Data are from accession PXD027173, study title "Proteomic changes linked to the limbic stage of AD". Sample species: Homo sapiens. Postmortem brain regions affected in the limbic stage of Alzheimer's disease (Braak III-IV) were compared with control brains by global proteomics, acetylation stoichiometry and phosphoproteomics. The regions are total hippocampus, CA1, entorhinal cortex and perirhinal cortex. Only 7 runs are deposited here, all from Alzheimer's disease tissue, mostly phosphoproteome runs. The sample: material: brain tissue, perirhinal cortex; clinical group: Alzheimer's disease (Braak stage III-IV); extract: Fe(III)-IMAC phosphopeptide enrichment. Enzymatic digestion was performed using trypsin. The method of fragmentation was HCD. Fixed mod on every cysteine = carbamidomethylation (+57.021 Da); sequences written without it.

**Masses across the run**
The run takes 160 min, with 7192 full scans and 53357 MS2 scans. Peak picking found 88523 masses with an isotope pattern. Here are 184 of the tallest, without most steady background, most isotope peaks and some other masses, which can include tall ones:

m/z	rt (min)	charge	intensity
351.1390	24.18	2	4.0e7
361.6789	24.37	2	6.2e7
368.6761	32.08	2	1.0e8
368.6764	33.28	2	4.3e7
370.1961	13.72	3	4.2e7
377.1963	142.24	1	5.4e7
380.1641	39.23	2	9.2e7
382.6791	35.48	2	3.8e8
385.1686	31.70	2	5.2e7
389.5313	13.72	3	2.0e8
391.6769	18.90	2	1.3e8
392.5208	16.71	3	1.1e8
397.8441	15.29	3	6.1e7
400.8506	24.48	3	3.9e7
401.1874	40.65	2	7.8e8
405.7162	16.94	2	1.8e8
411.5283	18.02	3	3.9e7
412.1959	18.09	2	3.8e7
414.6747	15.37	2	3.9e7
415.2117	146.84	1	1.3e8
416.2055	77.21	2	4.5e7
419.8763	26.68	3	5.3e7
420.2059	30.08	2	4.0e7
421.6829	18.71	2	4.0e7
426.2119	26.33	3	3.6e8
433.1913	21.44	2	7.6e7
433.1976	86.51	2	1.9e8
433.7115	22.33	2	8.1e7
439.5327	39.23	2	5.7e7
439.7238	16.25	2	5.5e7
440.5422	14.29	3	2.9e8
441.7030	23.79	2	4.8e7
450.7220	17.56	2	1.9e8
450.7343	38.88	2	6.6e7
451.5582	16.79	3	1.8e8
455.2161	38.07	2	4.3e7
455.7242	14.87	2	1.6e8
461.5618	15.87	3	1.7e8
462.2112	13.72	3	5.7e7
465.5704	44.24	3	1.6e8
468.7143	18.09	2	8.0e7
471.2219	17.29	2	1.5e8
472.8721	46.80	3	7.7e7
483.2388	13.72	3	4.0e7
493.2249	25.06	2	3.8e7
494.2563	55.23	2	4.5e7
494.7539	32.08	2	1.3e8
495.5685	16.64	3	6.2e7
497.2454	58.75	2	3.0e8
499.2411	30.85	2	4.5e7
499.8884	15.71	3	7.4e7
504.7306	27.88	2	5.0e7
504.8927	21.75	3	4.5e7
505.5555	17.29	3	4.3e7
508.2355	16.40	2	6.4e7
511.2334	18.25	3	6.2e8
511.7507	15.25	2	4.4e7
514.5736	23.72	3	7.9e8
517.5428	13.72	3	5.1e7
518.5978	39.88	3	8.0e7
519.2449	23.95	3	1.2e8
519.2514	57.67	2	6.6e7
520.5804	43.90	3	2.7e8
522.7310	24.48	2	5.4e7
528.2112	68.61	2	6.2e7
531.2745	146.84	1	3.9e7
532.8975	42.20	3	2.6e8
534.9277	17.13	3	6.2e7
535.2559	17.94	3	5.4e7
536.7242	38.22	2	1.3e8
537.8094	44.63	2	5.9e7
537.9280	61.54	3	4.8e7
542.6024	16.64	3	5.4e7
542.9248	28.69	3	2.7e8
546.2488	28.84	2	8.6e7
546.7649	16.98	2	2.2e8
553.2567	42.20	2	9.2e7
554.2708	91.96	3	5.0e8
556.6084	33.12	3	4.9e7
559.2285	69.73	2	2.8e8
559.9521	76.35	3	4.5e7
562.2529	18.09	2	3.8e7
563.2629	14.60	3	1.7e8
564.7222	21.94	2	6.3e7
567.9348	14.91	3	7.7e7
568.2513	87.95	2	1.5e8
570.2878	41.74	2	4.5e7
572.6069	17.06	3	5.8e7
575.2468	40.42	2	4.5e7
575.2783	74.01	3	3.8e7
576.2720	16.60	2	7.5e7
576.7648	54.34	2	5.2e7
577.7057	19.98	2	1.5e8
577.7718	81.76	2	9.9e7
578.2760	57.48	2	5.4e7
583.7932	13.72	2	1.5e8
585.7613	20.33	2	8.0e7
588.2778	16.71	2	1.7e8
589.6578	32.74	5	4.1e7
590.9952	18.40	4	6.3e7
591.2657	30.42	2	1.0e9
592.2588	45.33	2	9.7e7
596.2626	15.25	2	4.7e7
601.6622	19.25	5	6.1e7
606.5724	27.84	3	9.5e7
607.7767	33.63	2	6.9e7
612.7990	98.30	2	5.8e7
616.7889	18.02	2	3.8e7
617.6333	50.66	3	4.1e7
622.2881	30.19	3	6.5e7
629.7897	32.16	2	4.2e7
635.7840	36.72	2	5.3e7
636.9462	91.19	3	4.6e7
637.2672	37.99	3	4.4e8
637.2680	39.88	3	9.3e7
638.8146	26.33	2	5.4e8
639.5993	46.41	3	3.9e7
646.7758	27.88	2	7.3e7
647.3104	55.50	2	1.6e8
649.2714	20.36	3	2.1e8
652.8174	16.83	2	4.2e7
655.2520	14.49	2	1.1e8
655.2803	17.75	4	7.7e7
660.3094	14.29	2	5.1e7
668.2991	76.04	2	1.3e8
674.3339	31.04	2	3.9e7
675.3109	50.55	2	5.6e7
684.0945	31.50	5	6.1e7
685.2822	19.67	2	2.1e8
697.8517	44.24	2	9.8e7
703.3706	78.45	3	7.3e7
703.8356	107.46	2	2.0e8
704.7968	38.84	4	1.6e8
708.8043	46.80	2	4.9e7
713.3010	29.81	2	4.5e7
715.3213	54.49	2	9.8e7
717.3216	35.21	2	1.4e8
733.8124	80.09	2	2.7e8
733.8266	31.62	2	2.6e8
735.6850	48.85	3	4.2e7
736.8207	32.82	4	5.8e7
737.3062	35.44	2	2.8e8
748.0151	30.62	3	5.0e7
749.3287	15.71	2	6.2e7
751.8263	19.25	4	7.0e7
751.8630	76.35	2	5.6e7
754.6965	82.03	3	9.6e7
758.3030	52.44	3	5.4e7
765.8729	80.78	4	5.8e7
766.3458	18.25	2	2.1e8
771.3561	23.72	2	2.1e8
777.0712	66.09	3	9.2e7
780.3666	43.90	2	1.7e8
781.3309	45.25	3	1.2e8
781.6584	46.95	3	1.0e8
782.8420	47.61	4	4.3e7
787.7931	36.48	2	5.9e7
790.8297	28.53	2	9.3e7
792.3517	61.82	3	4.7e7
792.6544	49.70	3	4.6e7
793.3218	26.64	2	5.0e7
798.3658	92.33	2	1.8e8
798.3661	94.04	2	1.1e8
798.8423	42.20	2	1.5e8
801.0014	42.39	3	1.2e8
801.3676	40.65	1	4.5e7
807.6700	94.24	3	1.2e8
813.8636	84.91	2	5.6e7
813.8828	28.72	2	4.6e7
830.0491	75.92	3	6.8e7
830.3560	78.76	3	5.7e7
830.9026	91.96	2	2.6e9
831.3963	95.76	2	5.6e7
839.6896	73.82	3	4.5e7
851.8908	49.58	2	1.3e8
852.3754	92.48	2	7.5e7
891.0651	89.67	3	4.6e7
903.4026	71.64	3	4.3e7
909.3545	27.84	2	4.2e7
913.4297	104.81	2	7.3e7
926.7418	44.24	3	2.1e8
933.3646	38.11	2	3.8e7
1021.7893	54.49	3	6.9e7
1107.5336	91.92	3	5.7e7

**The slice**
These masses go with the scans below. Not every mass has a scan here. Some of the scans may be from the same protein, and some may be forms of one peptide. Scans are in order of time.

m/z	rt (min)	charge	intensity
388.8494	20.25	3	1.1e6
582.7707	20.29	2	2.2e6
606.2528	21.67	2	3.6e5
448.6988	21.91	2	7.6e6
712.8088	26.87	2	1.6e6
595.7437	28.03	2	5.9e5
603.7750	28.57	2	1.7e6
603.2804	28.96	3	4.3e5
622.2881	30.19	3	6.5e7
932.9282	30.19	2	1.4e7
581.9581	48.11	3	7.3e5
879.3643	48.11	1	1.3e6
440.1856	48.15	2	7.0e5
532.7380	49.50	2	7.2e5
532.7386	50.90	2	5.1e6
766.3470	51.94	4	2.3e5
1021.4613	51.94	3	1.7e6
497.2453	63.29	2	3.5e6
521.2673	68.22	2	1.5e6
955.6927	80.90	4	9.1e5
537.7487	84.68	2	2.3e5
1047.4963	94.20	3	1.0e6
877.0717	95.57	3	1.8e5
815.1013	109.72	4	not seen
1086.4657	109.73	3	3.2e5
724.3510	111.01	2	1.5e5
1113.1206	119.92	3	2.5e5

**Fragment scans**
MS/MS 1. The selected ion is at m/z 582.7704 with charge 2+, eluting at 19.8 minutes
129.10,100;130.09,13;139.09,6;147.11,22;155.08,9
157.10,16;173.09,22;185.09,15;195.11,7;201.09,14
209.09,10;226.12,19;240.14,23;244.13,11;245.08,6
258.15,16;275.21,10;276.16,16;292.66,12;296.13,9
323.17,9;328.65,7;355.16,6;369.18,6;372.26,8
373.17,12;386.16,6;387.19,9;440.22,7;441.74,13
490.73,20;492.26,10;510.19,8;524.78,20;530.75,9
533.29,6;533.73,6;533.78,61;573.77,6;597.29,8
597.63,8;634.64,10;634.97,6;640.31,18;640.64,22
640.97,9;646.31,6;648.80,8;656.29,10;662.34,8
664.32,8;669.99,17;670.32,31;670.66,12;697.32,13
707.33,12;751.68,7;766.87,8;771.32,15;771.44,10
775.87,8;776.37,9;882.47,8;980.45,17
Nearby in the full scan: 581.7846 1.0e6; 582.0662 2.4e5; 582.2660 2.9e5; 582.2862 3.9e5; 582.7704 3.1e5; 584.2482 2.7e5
Proposed sequence: PSPSNET(ph)PKK (0.95); PSPS(ph)NETPKK (0.05)
The site of the modification is ambiguous.
Peak annotations (first sequence):
y(1)-18	129.10
precursor-98^2+	533.78
y(1)	147.11
y(8)^2+	490.73
y(8)	980.45
a(2)	157.10
b(2)	185.09
y(8)-98^2+	441.74
y(1)-17	130.09
y(2)	275.21
y(8)-98	882.47
y(3)	372.26
b(4)	369.18
precursor-18^2+	573.77

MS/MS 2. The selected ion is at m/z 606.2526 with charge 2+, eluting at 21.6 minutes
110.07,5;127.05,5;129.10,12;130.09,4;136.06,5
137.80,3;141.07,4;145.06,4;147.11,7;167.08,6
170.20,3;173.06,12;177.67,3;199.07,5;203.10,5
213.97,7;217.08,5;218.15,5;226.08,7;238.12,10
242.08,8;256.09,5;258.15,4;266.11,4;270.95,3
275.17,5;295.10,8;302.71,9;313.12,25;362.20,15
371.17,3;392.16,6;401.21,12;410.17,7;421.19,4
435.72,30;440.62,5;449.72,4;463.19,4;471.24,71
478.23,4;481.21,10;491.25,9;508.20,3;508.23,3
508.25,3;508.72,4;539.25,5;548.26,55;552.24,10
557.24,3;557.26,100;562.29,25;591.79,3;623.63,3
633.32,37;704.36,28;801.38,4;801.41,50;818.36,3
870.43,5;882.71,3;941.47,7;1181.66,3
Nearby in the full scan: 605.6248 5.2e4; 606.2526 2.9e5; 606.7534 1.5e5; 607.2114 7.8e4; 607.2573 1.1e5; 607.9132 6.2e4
Proposed sequence: GDAS(ph)PAAAESGAK (0.99)
Peak annotations:
precursor-98^2+	557.26
y(11)-98^2+	471.24
y(9)	801.41
y(7)	633.32
y(10)-98^2+	435.72
y(8)	704.36
b(4)-98	313.12
y(6)	562.29
y(4)	362.20
b(2)	173.06
y(9)^2+	401.21
y(1)-18	129.10
b(7)-98	552.24
b(6)-98	481.21
y(5)	491.25
y(1)	147.11
b(3)-18	226.08
b(5)-98	410.17
y(11)-98	941.47
y(10)-98	870.43
y(2)	218.15
int. ES-18	199.07
y(3)	275.17
int. ES	217.08
a(2)	145.06
y(3)-17	258.15
y(1)-17	130.09

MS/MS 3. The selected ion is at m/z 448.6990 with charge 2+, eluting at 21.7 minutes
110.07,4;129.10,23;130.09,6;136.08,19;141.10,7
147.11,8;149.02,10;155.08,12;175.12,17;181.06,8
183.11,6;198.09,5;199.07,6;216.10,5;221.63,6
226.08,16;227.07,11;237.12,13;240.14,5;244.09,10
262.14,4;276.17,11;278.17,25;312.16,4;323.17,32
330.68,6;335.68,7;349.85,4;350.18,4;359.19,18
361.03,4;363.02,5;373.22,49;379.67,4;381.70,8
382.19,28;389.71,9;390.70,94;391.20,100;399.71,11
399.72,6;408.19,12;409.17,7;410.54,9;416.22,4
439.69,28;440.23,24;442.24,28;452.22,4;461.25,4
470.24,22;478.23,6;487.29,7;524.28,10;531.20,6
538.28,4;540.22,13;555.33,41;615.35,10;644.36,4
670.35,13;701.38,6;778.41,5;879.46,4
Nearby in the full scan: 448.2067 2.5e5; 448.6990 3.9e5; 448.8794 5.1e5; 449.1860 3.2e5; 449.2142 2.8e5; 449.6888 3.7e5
Proposed sequence: QDIS(ph)PTR (0.99)
Peak annotations:
y(3)	373.22
y(5)-98	555.33
y(4)-98	442.24
precursor-18^2+	439.69
y(5)-98^2+	278.17
y(1)	175.12
b(2)-18	226.08
y(4)	540.22
y(6)-98	670.35
precursor-98^2+	399.71
y(2)	276.17
b(2)-17	227.07
b(2)	244.09
y(6)-98^2+	335.68
y(4)-98^2+	221.63
a(2)	216.10

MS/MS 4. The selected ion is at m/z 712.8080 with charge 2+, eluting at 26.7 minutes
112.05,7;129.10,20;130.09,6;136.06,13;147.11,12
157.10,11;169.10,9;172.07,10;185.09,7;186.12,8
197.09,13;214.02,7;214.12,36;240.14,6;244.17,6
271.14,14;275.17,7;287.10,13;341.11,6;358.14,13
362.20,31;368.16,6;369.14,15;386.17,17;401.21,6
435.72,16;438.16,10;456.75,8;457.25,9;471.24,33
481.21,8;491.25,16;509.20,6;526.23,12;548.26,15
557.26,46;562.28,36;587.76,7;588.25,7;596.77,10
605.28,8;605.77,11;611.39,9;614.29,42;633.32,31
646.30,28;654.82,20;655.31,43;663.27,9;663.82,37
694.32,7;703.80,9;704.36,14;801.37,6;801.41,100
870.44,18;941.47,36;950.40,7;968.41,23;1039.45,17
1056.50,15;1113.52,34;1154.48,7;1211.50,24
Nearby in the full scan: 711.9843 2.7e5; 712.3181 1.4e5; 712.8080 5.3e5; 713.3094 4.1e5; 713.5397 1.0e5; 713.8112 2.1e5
Relative to scan 2, this peptide measures about 213.11 Da heavier. Recurring here: scan 2's y(3), y(4), y(5), y(6), y(7), y(8), y(9) and y(9)^2+. Moved by the same mass: scan 2's b(2) to 386.17 (b(4) here).
Proposed sequence: VNGDAS(ph)PAAAESGAK (0.99)
Peak annotations:
y(9)	801.41
y(13)-98^2+	557.26
y(14)-98^2+	614.29
precursor-98^2+	663.82
b(2)	214.12
y(11)-98	941.47
y(6)	562.28
y(13)-98	1113.52
y(11)-98^2+	471.24
y(7)	633.32
y(4)	362.20
y(13)	1211.50
y(10)	968.41
y(1)-18	129.10
y(10)-98	870.44
y(11)	1039.45
b(4)	386.17
y(10)-98^2+	435.72
y(5)	491.25
b(4)-17	369.14
y(12)-98	1056.50
y(8)	704.36
b(3)	271.14
int. NGD	287.10
int. NGDA	358.14
b(2)-17	197.09
y(1)	147.11
b(6)-98	526.23
int. NG	172.07
y(14)^2+	663.27
int. PA	169.10
precursor-18^2+	703.80
a(2)	186.12
y(3)	275.17
b(8)-98	694.32
y(10)-18	950.40
y(12)	1154.48
y(9)^2+	401.21
y(1)-17	130.09
b(4)-18	368.16
int. PAA	240.14

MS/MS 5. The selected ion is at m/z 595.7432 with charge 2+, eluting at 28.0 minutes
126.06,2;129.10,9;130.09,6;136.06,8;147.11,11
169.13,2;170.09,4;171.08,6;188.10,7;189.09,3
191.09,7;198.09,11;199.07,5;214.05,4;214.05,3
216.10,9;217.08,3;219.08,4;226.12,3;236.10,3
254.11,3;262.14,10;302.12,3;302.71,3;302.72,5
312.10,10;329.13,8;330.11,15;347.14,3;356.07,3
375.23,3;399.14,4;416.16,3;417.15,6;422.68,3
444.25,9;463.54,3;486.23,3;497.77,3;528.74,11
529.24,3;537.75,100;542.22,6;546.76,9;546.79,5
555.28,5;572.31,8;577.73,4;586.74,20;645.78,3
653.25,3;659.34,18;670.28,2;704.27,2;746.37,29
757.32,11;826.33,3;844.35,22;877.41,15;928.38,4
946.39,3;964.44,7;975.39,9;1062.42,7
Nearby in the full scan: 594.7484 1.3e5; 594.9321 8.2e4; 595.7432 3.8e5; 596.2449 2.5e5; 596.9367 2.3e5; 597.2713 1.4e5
Proposed sequence: QSMSSQS(ph)LDK (0.99)
Peak annotations:
y(7)-98	746.37
y(7)	844.35
precursor-18^2+	586.74
y(6)-98	659.34
y(8)-98	877.41
b(3)-17	330.11
b(2)-18	198.09
y(6)	757.32
y(1)	147.11
y(2)	262.14
y(4)-98	444.25
b(2)	216.10
y(8)	975.39
y(1)-18	129.10
b(3)-18	329.13
y(5)-98	572.31
y(9)	1062.42
int. SM-28	191.09
a(2)	188.10
y(9)-98	964.44
y(1)-17	130.09
b(4)-17	417.15
y(4)	542.22
b(2)-17	199.07
int. SM	219.08
y(3)	375.23
b(3)	347.14
y(7)-18	826.33
b(4)-18	416.16
y(5)-17	653.25
b(9)-98	946.39
y(7)^2+	422.68
y(5)	670.28

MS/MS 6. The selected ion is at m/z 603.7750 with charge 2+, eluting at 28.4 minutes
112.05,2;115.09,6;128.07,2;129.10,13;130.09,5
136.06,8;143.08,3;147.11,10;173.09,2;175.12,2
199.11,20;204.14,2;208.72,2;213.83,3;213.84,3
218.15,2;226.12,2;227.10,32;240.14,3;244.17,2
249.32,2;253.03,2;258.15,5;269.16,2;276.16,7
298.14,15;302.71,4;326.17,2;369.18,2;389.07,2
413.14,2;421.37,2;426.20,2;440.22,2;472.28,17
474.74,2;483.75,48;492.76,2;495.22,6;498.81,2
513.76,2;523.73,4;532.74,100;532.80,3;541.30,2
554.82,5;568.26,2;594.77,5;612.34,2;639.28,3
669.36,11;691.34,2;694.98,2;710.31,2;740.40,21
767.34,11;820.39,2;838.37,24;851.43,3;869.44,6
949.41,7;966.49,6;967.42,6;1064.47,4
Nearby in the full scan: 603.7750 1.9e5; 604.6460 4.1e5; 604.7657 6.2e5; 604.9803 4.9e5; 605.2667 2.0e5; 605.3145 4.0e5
Proposed sequence: AAPEAGAS(ph)PVEK (0.99)
Peak annotations:
y(10)^2+	532.74
y(10)-98^2+	483.75
int. PE	227.10
y(8)	838.37
y(8)-98	740.40
int. PE-28	199.11
y(4)	472.28
int. APE	298.14
y(1)-18	129.10
y(7)-98	669.36
y(7)	767.34
y(1)	147.11
y(9)-18	949.41
y(2)	276.16
y(10)-98	966.49
a(2)	115.09
y(9)	967.42
y(9)-98	869.44
y(2)-18	258.15
precursor-18^2+	594.77
y(1)-17	130.09
y(10)-18^2+	523.73
y(10)	1064.47
b(2)	143.08
b(3)	240.14
y(5)	639.28
y(6)	710.31
y(11)^2+	568.26
y(6)-98	612.34
b(4)	369.18
y(5)-98	541.30
b(5)	440.22
int. PVE	326.17
int. PEAGA	426.20

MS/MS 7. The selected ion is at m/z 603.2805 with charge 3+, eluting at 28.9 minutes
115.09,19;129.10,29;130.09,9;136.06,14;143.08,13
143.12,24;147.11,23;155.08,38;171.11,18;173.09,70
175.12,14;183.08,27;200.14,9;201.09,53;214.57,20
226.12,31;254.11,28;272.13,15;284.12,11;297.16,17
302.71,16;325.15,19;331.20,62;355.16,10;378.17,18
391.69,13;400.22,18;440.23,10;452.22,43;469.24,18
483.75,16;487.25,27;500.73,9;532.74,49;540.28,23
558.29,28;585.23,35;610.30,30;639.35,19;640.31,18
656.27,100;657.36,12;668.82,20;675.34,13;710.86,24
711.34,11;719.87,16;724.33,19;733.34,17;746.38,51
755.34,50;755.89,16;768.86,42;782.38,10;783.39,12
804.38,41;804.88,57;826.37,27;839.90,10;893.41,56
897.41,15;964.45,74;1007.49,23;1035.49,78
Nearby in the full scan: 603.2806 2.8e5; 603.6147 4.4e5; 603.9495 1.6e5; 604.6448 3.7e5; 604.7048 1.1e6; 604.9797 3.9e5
Proposed sequence: EAAAERPGEAAVASS(ph)PSK (0.95)
Peak annotations:
y(6)	656.27
b(11)-18	1035.49
b(10)-18	964.45
a(2)	173.09
y(3)	331.20
y(16)^2+ 13C	804.88
b(9)-18	893.41
b(2)	201.09
y(7)	755.34
y(15)^2+	768.86
y(16)^2+	804.38
int. PG	155.08
y(5)	585.23
b(6)-18	610.30
y(1)-18	129.10
y(6)-98	558.29
b(3)-18	254.11
b(2)-18	183.08
y(8)	826.37
y(5)-98	487.25
int. AV-28	143.12
y(1)	147.11
y(13)^2+	668.82
int. AA-28	115.09
y(14)-18^2+	724.33
b(4)-18	325.15
int. AV	171.11
y(7)^2+	378.17
y(4)-98	400.22
y(14)^2+	733.34
y(15)-98^2+	719.87
b(3)	272.13
y(9)	897.41
int. AA	143.08
b(8)^2+	391.69
y(7)-98	657.36
int. PGE	284.12
int. ERPG	440.23
int. PGEA	355.16
b(8)	782.38
y(17)^2+	839.90
y(1)-17	130.09

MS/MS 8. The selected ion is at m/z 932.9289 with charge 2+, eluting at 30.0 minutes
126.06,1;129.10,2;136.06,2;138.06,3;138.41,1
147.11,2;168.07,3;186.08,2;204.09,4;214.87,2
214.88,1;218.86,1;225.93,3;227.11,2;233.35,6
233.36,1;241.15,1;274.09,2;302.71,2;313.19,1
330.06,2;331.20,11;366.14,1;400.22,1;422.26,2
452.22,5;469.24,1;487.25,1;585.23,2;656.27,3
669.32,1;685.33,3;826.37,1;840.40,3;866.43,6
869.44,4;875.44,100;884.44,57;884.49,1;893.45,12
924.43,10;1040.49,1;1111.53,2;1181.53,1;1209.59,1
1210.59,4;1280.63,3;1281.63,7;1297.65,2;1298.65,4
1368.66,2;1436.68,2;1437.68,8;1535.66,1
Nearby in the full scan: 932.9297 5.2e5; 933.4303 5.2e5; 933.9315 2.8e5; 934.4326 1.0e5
Relative to scan 7, the neutral mass is about 57.02 Da heavier. Recurring here: that scan's y(1), y(3), y(5), y(6) and y(8).
Proposed sequence: GEAAAERPGEAAVASS(ph)PSK (0.90)
Peak annotations:
y(3)	331.20
b(14)	1280.63
y(6)	656.27
b(7)	685.33
b(16)-98	1436.68
y(1)	147.11
y(5)	585.23
y(1)-18	129.10
y(4)-98	400.22
b(13)	1209.59
y(5)-98	487.25
y(8)	826.37
y(3)-18	313.19

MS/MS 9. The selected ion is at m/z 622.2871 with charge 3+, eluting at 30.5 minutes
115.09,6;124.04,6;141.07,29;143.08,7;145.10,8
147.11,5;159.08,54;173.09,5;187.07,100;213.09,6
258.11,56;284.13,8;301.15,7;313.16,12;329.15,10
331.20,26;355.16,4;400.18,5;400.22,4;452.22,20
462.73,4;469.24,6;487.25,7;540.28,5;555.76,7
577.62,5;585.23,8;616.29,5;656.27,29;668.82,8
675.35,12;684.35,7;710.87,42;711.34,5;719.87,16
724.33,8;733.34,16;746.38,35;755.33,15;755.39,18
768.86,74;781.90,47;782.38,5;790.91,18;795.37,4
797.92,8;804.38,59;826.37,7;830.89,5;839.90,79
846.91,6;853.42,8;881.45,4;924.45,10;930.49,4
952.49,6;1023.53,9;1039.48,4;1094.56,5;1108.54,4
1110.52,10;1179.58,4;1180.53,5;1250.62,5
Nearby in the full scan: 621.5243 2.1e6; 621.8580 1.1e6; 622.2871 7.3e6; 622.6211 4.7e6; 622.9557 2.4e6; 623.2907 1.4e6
Same neutral mass as scan 8, at another charge and at about the same time. Recurring here: that scan's y(1), y(3), y(5), y(6) and y(8).
Proposed sequence: GEAAAERPGEAAVASS(ph)PSK (0.90)
Peak annotations:
b(2)	187.07
y(17)^2+	839.90
y(15)^2+	768.86
y(16)^2+	804.38
b(3)	258.11
a(2)	159.08
y(6)	656.27
y(3)	331.20
y(16)-98^2+	755.39
y(17)-98^2+	790.91
y(14)^2+	733.34
y(15)-98^2+	719.87
y(7)	755.33
b(12)	1110.52
b(4)	329.15
y(13)^2+	668.82
int. PGE	284.13
y(14)-18^2+	724.33
y(5)	585.23
y(5)-98	487.25
int. AA	143.08
y(8)	826.37
y(14)-98^2+	684.35
b(12)^2+	555.76
a(4)	301.15
int. AA-28	115.09
b(8)	782.38
precursor-18^3+	616.29
y(1)	147.11
y(17)-18^2+	830.89
y(12)	1180.53
b(5)	400.18
y(16)-18^2+	795.37
b(11)	1039.48
y(4)-98	400.22
int. PGEA	355.16

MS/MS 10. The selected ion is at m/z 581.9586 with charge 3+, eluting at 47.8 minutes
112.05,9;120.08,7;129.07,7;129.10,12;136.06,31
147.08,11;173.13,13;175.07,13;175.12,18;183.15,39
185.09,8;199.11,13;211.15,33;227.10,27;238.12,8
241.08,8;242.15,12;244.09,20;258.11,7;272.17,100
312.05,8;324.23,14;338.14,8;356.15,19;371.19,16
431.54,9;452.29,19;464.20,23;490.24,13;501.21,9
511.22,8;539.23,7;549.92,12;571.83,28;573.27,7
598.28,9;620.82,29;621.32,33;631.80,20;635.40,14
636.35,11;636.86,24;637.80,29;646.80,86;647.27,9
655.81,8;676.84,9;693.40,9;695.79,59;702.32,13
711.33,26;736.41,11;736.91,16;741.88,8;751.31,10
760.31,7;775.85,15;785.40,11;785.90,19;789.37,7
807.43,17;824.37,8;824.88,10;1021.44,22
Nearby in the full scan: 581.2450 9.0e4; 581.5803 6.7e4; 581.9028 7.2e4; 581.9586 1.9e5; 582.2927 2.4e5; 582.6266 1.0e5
Proposed sequence: SSSLEPQRGS(ph)PHLLR (0.90)
Peak annotations:
y(10)^2+ 13C	621.32
y(10)^2+	620.82
y(10)-98^2+	571.83
b(7)-18	711.33
b(3)-18	244.09
y(13)^2+ 13C	785.90
y(1)	175.12
y(13)-98^2+ 13C	736.91
y(5)	635.40
b(2)	175.07
y(11)-98^2+	636.35
y(13)-98^2+	736.41
y(13)^2+	785.40
a(2)	147.08
y(12)^2+	741.88

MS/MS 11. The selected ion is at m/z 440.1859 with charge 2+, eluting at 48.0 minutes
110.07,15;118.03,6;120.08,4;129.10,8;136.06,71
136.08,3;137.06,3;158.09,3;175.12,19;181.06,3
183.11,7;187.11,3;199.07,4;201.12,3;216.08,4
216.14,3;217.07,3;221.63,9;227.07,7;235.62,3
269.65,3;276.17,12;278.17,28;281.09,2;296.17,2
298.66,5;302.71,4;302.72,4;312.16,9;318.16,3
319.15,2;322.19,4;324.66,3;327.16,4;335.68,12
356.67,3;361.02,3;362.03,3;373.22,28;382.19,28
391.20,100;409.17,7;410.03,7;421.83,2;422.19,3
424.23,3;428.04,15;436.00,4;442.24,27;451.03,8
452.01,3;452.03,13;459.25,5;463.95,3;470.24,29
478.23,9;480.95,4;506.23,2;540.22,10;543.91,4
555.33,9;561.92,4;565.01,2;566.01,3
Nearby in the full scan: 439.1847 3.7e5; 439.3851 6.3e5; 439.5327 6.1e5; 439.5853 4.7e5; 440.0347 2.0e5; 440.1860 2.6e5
Compared with scan 3, this peptide measures about 17.03 Da lighter. The peaks in common include that scan's y(1), y(2), y(3) and y(4). Shifted by that mass: that scan's b(2) to 227.07.
Proposed sequence: (pyro)-QDIS(ph)PTR (0.99)
Peak annotations:
precursor-98^2+	391.20
y(5)-98^2+	278.17
y(3)	373.22
y(4)-98	442.24
y(1)	175.12
y(2)	276.17
y(6)-98^2+	335.68
y(4)	540.22
y(4)-98^2+	221.63
y(5)-98	555.33
a(3)	312.16
b(2)	227.07
b(4)-98	409.17
y(5)^2+	327.16
a(2)	199.07
y(1)-17	158.09
int. IS(ph)	281.09
b(5)-98	506.23

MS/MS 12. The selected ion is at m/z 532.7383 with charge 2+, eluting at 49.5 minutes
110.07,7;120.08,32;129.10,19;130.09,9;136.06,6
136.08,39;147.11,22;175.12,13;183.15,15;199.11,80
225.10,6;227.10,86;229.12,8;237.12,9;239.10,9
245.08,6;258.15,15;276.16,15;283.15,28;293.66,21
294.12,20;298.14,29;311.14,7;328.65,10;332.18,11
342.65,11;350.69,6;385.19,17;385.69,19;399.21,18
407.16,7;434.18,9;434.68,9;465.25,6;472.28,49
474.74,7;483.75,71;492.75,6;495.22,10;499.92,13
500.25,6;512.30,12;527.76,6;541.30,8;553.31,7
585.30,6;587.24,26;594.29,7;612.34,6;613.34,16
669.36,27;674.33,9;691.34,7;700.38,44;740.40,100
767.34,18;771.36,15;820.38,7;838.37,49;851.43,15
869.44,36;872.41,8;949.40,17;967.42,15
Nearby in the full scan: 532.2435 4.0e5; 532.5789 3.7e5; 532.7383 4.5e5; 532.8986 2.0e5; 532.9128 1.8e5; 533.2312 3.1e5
Compared with scan 6, this peptide measures about 142.07 Da lighter. Recurring here: scan 6's y(1), y(2), y(4), y(7), y(8) and y(9). Shifted by that mass: scan 6's b(4) to 227.10 (b(2) here), b(5) to 298.14 (b(3) here).
Proposed sequence: PEAGAS(ph)PVEK (0.99)
Peak annotations:
y(8)-98	740.40
b(2)	227.10
a(2)	199.11
precursor-98^2+	483.75
y(8)	838.37
y(4)	472.28
y(9)-98	869.44
b(3)	298.14
y(7)-98	669.36
y(1)	147.11
y(1)-18	129.10
y(7)	767.34
y(9)-18	949.40
y(2)	276.16
y(2)-18	258.15
y(9)	967.42
b(6)-98	495.22
y(1)-17	130.09
y(5)-98	541.30
int. VE	229.12
y(5)-18^2+	311.14
b(8)-98	691.34
b(9)-98	820.38
y(6)-98	612.34

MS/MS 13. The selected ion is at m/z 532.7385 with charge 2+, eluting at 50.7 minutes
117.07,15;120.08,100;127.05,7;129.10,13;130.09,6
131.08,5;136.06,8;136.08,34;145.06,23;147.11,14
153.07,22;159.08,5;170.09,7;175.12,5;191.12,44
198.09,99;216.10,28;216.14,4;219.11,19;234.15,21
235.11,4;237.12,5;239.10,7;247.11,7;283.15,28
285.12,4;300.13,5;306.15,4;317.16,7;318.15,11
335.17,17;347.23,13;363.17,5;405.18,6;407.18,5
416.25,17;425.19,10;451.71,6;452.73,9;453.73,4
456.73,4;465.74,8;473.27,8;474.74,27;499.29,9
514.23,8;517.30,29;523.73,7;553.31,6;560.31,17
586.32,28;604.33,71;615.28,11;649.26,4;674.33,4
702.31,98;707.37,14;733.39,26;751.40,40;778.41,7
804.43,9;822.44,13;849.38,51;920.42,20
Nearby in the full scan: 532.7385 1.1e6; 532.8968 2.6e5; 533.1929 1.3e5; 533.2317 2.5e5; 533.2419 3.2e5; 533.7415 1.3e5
Proposed sequence: GSAFSTS(ph)ISK (0.98)
Peak annotations:
Imm-F	120.08
b(3)-18	198.09
y(6)	702.31
y(6)-98	604.33
y(7)	849.38
int. AF-28	191.12
y(7)-98	751.40
y(5)-98	517.30
b(3)	216.10
b(2)	145.06
y(2)	234.15
y(8)	920.42
int. AF	219.11
y(4)-98	416.25
a(4)	335.17
a(2)	117.07
y(1)	147.11
y(3)	347.23
y(1)-18	129.10
y(8)-98	822.44
y(5)	615.28
y(7)^2+	425.19
y(4)	514.23
b(2)-18	127.05
precursor-18^2+	523.73
y(1)-17	130.09
y(8)-18^2+	451.71
b(4)	363.17
int. SA	159.08
int. SA-28	131.08
y(2)-18	216.14
int. SAF	306.15
int. FS	235.11

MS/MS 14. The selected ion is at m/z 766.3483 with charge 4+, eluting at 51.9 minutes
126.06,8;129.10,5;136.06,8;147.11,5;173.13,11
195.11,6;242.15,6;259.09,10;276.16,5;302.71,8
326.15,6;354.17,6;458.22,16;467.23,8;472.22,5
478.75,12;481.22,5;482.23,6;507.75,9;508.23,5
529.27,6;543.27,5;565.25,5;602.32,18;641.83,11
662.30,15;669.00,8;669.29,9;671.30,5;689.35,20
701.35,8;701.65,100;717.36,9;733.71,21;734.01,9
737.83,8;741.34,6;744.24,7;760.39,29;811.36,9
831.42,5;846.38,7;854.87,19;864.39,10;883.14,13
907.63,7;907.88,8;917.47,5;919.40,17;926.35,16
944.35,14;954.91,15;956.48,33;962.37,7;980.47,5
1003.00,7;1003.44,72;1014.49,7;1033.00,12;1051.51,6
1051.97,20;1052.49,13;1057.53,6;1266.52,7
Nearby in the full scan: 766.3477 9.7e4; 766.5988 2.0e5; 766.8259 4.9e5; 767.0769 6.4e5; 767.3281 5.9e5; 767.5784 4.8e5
Proposed sequence: EELQANGSAPAADKEEPAAAGS(ph)GAASPSAAEK (0.90)
Peak annotations:
y(8)	760.39
y(7)	689.35
y(6)	602.32
y(23)-98^2+	1033.00
b(2)	259.09
y(12)-98^2+	507.75
b(8)-18	811.36
y(12)-98	1014.49
b(3)-18	354.17
b(4)-18	482.23
y(2)	276.16
y(1)	147.11
y(9)	831.42
y(1)-18	129.10
y(13)-98^2+	543.27

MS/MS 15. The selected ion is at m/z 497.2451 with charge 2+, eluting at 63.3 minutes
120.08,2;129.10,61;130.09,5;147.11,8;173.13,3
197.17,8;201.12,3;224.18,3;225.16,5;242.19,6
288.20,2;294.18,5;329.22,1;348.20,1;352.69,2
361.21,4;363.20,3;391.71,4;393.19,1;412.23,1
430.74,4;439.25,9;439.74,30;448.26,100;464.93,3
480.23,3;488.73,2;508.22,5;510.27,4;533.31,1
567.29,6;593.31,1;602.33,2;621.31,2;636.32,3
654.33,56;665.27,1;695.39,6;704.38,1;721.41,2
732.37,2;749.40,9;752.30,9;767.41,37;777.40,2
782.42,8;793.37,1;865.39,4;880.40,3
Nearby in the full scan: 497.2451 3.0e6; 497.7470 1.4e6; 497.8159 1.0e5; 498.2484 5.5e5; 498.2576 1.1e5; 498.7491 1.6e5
Proposed sequence: KLSGFS(ph)FK (0.99)
Peak annotations:
precursor-98^2+	448.26
y(1)-18	129.10
y(6)-98	654.33
y(7)-98	767.41
y(6)	752.30
b(7)-98	749.40
y(1)	147.11
y(5)-98	567.29
b(2)	242.19
y(2)	294.18
b(2)-17	225.16
y(1)-17	130.09
y(7)	865.39
y(4)-98	510.27
int. LS-28	173.13
int. LS	201.12
b(2)-18	224.18
y(3)-98	363.20
Imm-F	120.08
precursor-17^2+	488.73
b(6)-98	602.33
b(5)	533.31
y(5)	665.27
b(3)	329.22

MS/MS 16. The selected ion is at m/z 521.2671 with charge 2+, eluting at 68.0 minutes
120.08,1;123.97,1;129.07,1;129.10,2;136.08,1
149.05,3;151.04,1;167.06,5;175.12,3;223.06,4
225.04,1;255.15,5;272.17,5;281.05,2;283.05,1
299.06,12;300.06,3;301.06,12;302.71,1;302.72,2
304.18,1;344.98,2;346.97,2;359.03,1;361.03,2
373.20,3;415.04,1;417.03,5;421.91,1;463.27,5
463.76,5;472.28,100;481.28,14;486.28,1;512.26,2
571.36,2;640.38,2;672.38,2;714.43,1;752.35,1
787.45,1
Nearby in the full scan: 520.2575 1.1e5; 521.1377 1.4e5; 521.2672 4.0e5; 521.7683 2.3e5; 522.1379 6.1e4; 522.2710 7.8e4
Proposed sequence: RFS(ph)LSVPR (0.99)
Peak annotations:
precursor-98^2+	472.28
y(2)	272.17
y(2)-17	255.15
y(1)	175.12
b(3)-98	373.20
y(5)	571.36
b(6)-98	672.38
precursor-18^2+	512.26
y(6)-98	640.38
y(7)-98	787.45
b(6)-18	752.35
b(4)-98	486.28
Imm-F	120.08
b(2)	304.18

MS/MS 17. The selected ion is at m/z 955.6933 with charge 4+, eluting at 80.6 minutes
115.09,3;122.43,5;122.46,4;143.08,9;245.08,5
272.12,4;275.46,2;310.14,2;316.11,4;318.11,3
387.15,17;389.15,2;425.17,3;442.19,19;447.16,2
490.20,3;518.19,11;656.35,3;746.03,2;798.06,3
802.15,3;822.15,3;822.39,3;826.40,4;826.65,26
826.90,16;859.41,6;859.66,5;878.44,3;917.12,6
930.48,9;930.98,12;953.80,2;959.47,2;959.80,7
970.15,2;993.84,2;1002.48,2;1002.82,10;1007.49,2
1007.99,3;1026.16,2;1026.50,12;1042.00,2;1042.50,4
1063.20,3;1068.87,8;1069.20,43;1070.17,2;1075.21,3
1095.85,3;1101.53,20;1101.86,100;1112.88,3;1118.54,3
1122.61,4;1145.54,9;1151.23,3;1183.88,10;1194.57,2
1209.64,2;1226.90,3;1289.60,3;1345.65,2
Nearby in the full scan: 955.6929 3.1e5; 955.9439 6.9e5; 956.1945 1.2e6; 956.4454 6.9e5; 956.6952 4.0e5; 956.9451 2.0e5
Proposed sequence: AAEDMPEAEQDLERPPT(ph)PAGGRPDSPGLQAPAGQQR (0.85)
Peak annotations:
y(31)^3+	1101.53
b(4)	387.15
y(19)^2+ 13C	930.98
b(5)	518.19
y(19)^2+	930.48
b(2)	143.08
y(27)^3+ 13C	959.80
y(11)	1122.61
b(3)	272.12
y(25)^3+	878.44
a(2)	115.09
a(5)	490.20
y(6)	656.35
y(27)^3+	959.47
y(12)	1209.64
y(29)^3+	1026.16
y(28)^3+	1002.48

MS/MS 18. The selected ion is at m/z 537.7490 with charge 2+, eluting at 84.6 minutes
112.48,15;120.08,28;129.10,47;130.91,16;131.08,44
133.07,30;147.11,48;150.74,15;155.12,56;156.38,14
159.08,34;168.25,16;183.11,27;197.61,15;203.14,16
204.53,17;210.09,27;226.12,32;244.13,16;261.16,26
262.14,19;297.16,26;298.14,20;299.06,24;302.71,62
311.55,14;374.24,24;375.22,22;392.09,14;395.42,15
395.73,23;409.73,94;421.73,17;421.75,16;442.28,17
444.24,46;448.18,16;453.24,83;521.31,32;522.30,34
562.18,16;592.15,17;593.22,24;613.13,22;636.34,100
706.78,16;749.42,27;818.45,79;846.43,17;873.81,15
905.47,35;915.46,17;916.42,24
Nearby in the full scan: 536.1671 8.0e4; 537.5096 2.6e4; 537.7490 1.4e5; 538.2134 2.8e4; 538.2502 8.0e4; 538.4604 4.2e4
Proposed sequence: ASLS(ph)DIGFGK (0.90); ASS(ph)LDIGFGK (0.05)
These differ by one swap of neighbours.
Peak annotations (first sequence):
y(6)	636.34
y(8)-98^2+	409.73
y(9)-98^2+	453.24
y(8)-98	818.45
y(1)	147.11
y(1)-18	129.10
a(2)	131.08
y(9)-98	905.47
b(2)	159.08
y(5)	521.31
Imm-F	120.08
y(5)^2+	261.16
y(8)	916.42

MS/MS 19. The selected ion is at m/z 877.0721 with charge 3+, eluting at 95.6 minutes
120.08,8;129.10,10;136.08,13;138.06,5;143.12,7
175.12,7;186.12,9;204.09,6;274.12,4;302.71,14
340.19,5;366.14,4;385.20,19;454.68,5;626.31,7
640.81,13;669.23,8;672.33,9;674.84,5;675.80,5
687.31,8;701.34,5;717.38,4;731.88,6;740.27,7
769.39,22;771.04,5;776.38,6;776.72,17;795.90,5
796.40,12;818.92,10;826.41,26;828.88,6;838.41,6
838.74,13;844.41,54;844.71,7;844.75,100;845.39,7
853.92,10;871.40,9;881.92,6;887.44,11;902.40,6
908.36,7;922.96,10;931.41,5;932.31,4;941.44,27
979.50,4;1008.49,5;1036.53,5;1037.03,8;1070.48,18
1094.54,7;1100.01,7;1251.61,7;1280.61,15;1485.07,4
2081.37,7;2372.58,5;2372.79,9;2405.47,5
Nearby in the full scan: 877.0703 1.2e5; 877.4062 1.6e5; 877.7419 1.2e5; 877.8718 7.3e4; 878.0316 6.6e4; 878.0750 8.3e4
Proposed sequence: FGS(ph)ADNIAHLKDPLEDGPPEEAAR (0.99)
Peak annotations:
precursor-98^3+ 13C	844.75
precursor-98^3+	844.41
y(9)	941.44
y(8)	826.41
y(7)	769.39
y(7)^2+	385.20
y(10)	1070.48
y(12)	1280.61
y(12)^2+	640.81
y(16)^2+	887.44
y(17)^2+	922.96
y(15)^2+	818.92
y(6)	672.33
precursor-17^3+	871.40
b(7)-98	687.31
y(19)^2+ 13C	1037.03
Imm-F	120.08
y(1)	175.12
b(12)-98^2+	626.31
b(12)-98	1251.61
b(17)-98^2+	881.92
b(16)^2+	902.40
y(19)^2+	1036.53
b(15)-98^2+	795.90
b(13)-98^2+	674.84
b(10)-98	1008.49
int. PLE	340.19
y(18)^2+	979.50
b(3)-98	274.12

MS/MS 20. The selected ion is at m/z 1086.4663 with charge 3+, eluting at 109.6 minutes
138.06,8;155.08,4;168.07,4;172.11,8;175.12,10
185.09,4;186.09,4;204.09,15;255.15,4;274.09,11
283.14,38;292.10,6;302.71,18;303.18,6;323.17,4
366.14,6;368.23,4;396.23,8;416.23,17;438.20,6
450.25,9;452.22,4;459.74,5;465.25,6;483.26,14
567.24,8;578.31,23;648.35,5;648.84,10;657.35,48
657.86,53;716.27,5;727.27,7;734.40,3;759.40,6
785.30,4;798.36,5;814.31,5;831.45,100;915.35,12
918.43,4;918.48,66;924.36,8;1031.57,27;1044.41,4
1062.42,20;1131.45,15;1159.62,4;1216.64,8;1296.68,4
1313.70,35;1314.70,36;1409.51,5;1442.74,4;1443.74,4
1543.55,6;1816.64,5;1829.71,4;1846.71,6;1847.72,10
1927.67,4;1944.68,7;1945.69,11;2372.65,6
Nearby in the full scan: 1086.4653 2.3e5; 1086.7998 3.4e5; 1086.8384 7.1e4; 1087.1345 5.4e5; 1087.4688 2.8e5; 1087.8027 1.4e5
Proposed sequence: DPPQECSTFS(ph)PTDSGEEPGQLSPGVQFQR (0.80); DPPQECSTFSPTDS(ph)GEEPGQLSPGVQFQR (0.10); DPPQECSTFSPT(ph)DSGEEPGQLSPGVQFQR (0.05)
The site of the modification is ambiguous.
Peak annotations (first sequence):
y(7)	831.45
y(8)	918.48
y(12)^2+ 13C	657.86
y(12)^2+	657.35
int. PGQ	283.14
y(12) 13C	1314.70
y(12)	1313.70
y(9)	1031.57
y(4)	578.31
b(9)	1062.42
y(7)^2+	416.23
b(10)-98	1131.45
int. PGQLS	483.26
b(8)	915.35
b(17) 13C	1945.69
b(17)-98 13C	1847.72
y(12)-17^2+	648.84
y(1)	175.12
y(3)	450.25
int. PGQL	396.23
b(5)	567.24
y(11)	1216.64
b(17)	1944.68
b(6)	727.27
y(2)	303.18
b(4)	438.20
b(17)-98	1846.71
b(12)-18	1409.51
b(7)	814.31
y(8)^2+	459.74
y(12)-18^2+	648.35
y(12)-17	1296.68
y(13) 13C	1443.74
int. PPQ	323.17
int. PPQE	452.22
b(17)-17	1927.67
y(13)	1442.74
int. PG	155.08
y(10)	1159.62
b(9)-18	1044.41
int. GQ	186.09
a(2)	185.09
y(6)	734.40

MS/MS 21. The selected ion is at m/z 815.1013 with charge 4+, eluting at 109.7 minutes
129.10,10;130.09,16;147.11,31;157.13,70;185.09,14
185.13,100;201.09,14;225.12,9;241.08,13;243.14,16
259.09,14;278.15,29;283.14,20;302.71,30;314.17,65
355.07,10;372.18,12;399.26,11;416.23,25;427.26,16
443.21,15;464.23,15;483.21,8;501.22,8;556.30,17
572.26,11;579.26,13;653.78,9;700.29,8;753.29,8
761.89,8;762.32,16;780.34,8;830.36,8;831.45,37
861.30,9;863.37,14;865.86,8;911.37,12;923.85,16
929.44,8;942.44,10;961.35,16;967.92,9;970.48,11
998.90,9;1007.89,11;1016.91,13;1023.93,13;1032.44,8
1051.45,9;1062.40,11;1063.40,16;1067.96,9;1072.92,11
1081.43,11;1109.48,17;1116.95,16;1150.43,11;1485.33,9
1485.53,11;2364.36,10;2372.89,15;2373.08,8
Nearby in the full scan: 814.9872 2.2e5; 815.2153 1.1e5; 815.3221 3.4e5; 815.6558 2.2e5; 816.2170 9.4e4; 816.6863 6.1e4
Proposed sequence: DPPQECSTFS(ph)PTDSGEEPGQLSPGVQFQR (0.35); DPPQECS(ph)TFSPTDSGEEPGQLSPGVQFQR (0.10)
The site of the modification is ambiguous.
Peak annotations (first sequence):
y(7)	831.45
y(7)^2+	416.23
a(2)	185.09
b(9)	1062.40

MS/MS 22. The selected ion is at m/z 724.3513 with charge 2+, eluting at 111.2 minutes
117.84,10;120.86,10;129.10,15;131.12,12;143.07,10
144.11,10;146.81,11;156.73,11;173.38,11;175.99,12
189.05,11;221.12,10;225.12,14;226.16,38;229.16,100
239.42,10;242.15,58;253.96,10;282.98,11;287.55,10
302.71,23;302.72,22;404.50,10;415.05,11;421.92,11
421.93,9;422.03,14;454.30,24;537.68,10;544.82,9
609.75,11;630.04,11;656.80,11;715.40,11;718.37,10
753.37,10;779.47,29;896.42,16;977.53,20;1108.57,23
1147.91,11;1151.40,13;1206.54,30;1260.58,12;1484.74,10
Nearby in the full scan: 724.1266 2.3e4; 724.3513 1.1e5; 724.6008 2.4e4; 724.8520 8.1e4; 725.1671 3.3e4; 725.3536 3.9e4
Proposed sequence: LQMES(ph)PDLPKPL (0.90)
Peak annotations:
y(2)	229.16
b(2)	242.15
int. PK	226.16
y(10)	1206.54
y(7)	779.47
y(4)	454.30
y(10)-98	1108.57
y(9)-98	977.53
b(8)-98	896.42
b(2)-17	225.12

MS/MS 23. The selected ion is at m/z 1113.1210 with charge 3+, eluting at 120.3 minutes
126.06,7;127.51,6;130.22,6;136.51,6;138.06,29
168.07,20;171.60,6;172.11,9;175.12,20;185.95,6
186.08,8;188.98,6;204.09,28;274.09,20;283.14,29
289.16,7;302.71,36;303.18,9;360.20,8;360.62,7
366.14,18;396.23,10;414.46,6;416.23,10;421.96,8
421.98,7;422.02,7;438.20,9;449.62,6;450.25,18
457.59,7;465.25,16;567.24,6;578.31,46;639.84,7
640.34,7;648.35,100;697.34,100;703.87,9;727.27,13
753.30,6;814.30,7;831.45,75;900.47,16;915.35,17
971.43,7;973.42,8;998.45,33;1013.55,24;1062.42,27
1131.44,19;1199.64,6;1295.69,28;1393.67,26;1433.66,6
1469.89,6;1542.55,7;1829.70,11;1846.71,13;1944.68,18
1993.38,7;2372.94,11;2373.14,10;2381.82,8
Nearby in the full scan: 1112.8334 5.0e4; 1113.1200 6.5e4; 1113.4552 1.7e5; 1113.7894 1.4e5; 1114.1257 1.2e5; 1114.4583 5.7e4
Proposed sequence: DPPQECSTFS(ph)PTDSGEEPGQLS(ph)PGVQFQR (0.75); DPPQECSTFSPTDS(ph)GEEPGQLS(ph)PGVQFQR (0.15); DPPQECSTFSPT(ph)DSGEEPGQLS(ph)PGVQFQR (0.10)
The site of the modification is ambiguous.
Peak annotations (first sequence):
y(12)^2+	697.34
y(12)-98^2+	648.35
y(7)	831.45
y(4)	578.31
y(8)	998.45
int. PGQ	283.14
y(12)-98	1295.69
b(9)	1062.42
y(12)	1393.67
y(9)-98	1013.55
y(1)	175.12
b(10)-98	1131.44
y(3)	450.25
b(17)	1944.68
b(8)	915.35
y(8)-98	900.47
b(6)	727.27
b(17)-98	1846.71
y(7)^2+	416.23
int. PGQL	396.23
y(2)	303.18
b(4)	438.20
b(13)	1542.55
b(7)	814.30
b(5)	567.24

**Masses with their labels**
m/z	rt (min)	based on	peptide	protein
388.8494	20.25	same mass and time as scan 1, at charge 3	PSPSNET(ph)PKK (site uncertain)	MARCKS
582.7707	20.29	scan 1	PSPSNET(ph)PKK (site uncertain)	MARCKS
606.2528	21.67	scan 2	GDAS(ph)PAAAESGAK	MARCKS
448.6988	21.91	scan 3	QDIS(ph)PTR	APBA1
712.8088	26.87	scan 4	VNGDAS(ph)PAAAESGAK	MARCKS
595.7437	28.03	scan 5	QSMSSQS(ph)LDK	APBA1
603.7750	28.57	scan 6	AAPEAGAS(ph)PVEK	MARCKS
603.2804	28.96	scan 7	EAAAERPGEAAVASS(ph)PSK	MARCKS
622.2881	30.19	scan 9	GEAAAERPGEAAVASS(ph)PSK	MARCKS
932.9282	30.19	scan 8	GEAAAERPGEAAVASS(ph)PSK	MARCKS
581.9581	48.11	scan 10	SSSLEPQRGS(ph)PHLLR	TMCC2
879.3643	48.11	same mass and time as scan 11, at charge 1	(pyro)-QDIS(ph)PTR	APBA1
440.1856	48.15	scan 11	(pyro)-QDIS(ph)PTR	APBA1
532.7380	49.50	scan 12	PEAGAS(ph)PVEK	MARCKS
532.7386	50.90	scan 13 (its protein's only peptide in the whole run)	GSAFSTS(ph)ISK	FARSA (rests on one peptide)
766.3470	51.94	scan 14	EELQANGSAPAADKEEPAAAGS(ph)GAASPSAAEK	MARCKS
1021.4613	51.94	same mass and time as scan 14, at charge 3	EELQANGSAPAADKEEPAAAGS(ph)GAASPSAAEK	MARCKS
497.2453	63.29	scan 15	KLSGFS(ph)FK	MARCKS
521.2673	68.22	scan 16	RFS(ph)LSVPR	CDK18
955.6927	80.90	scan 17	AAEDMPEAEQDLERPPT(ph)PAGGRPDSPGLQAPAGQQR	APBA1
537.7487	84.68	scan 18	ASLS(ph)DIGFGK	CDK18
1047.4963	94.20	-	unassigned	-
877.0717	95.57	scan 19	FGS(ph)ADNIAHLKDPLEDGPPEEAAR	TMCC2
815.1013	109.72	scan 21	DPPQECSTFS(ph)PTDSGEEPGQLSPGVQFQR (only a guess)	CDK18, if the peptide is right
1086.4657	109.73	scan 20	DPPQECSTFS(ph)PTDSGEEPGQLSPGVQFQR (site uncertain)	CDK18
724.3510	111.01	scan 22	LQMES(ph)PDLPKPL	CDK18
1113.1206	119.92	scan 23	DPPQECSTFS(ph)PTDSGEEPGQLS(ph)PGVQFQR (site uncertain)	CDK18

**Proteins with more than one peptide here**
- Scans 1, 2, 4, 6, 7, 8, 9, 12, 14 and 15: 9 peptides of Myristoylated alanine-rich C-kinase substrate (MARCKS, P29966). These scans cover residues 12-30, 41-87, 94-105, 144-153 and 165-172 of its 332 residues.
- Scans 3, 5, 11 and 17: 3 peptides of Amyloid-beta A4 precursor protein-binding family A member 1 (APBA1, Q02410). These scans cover residues 279-324 and 383-389 of its 837 residues.
- Scans 10 and 19: 2 peptides of Transmembrane and coiled-coil domains protein 2 (TMCC2, O75069). These scans cover residues 185-199 and 436-459 of its 709 residues.
- Scans 16, 18, 20, 22 and 23: 4 peptides of Cyclin-dependent kinase 18 (CDK18, Q07002). These scans cover residues 12-19, 53-81, 113-124 and 131-140 of its 474 residues. Scan 21 may belong here too.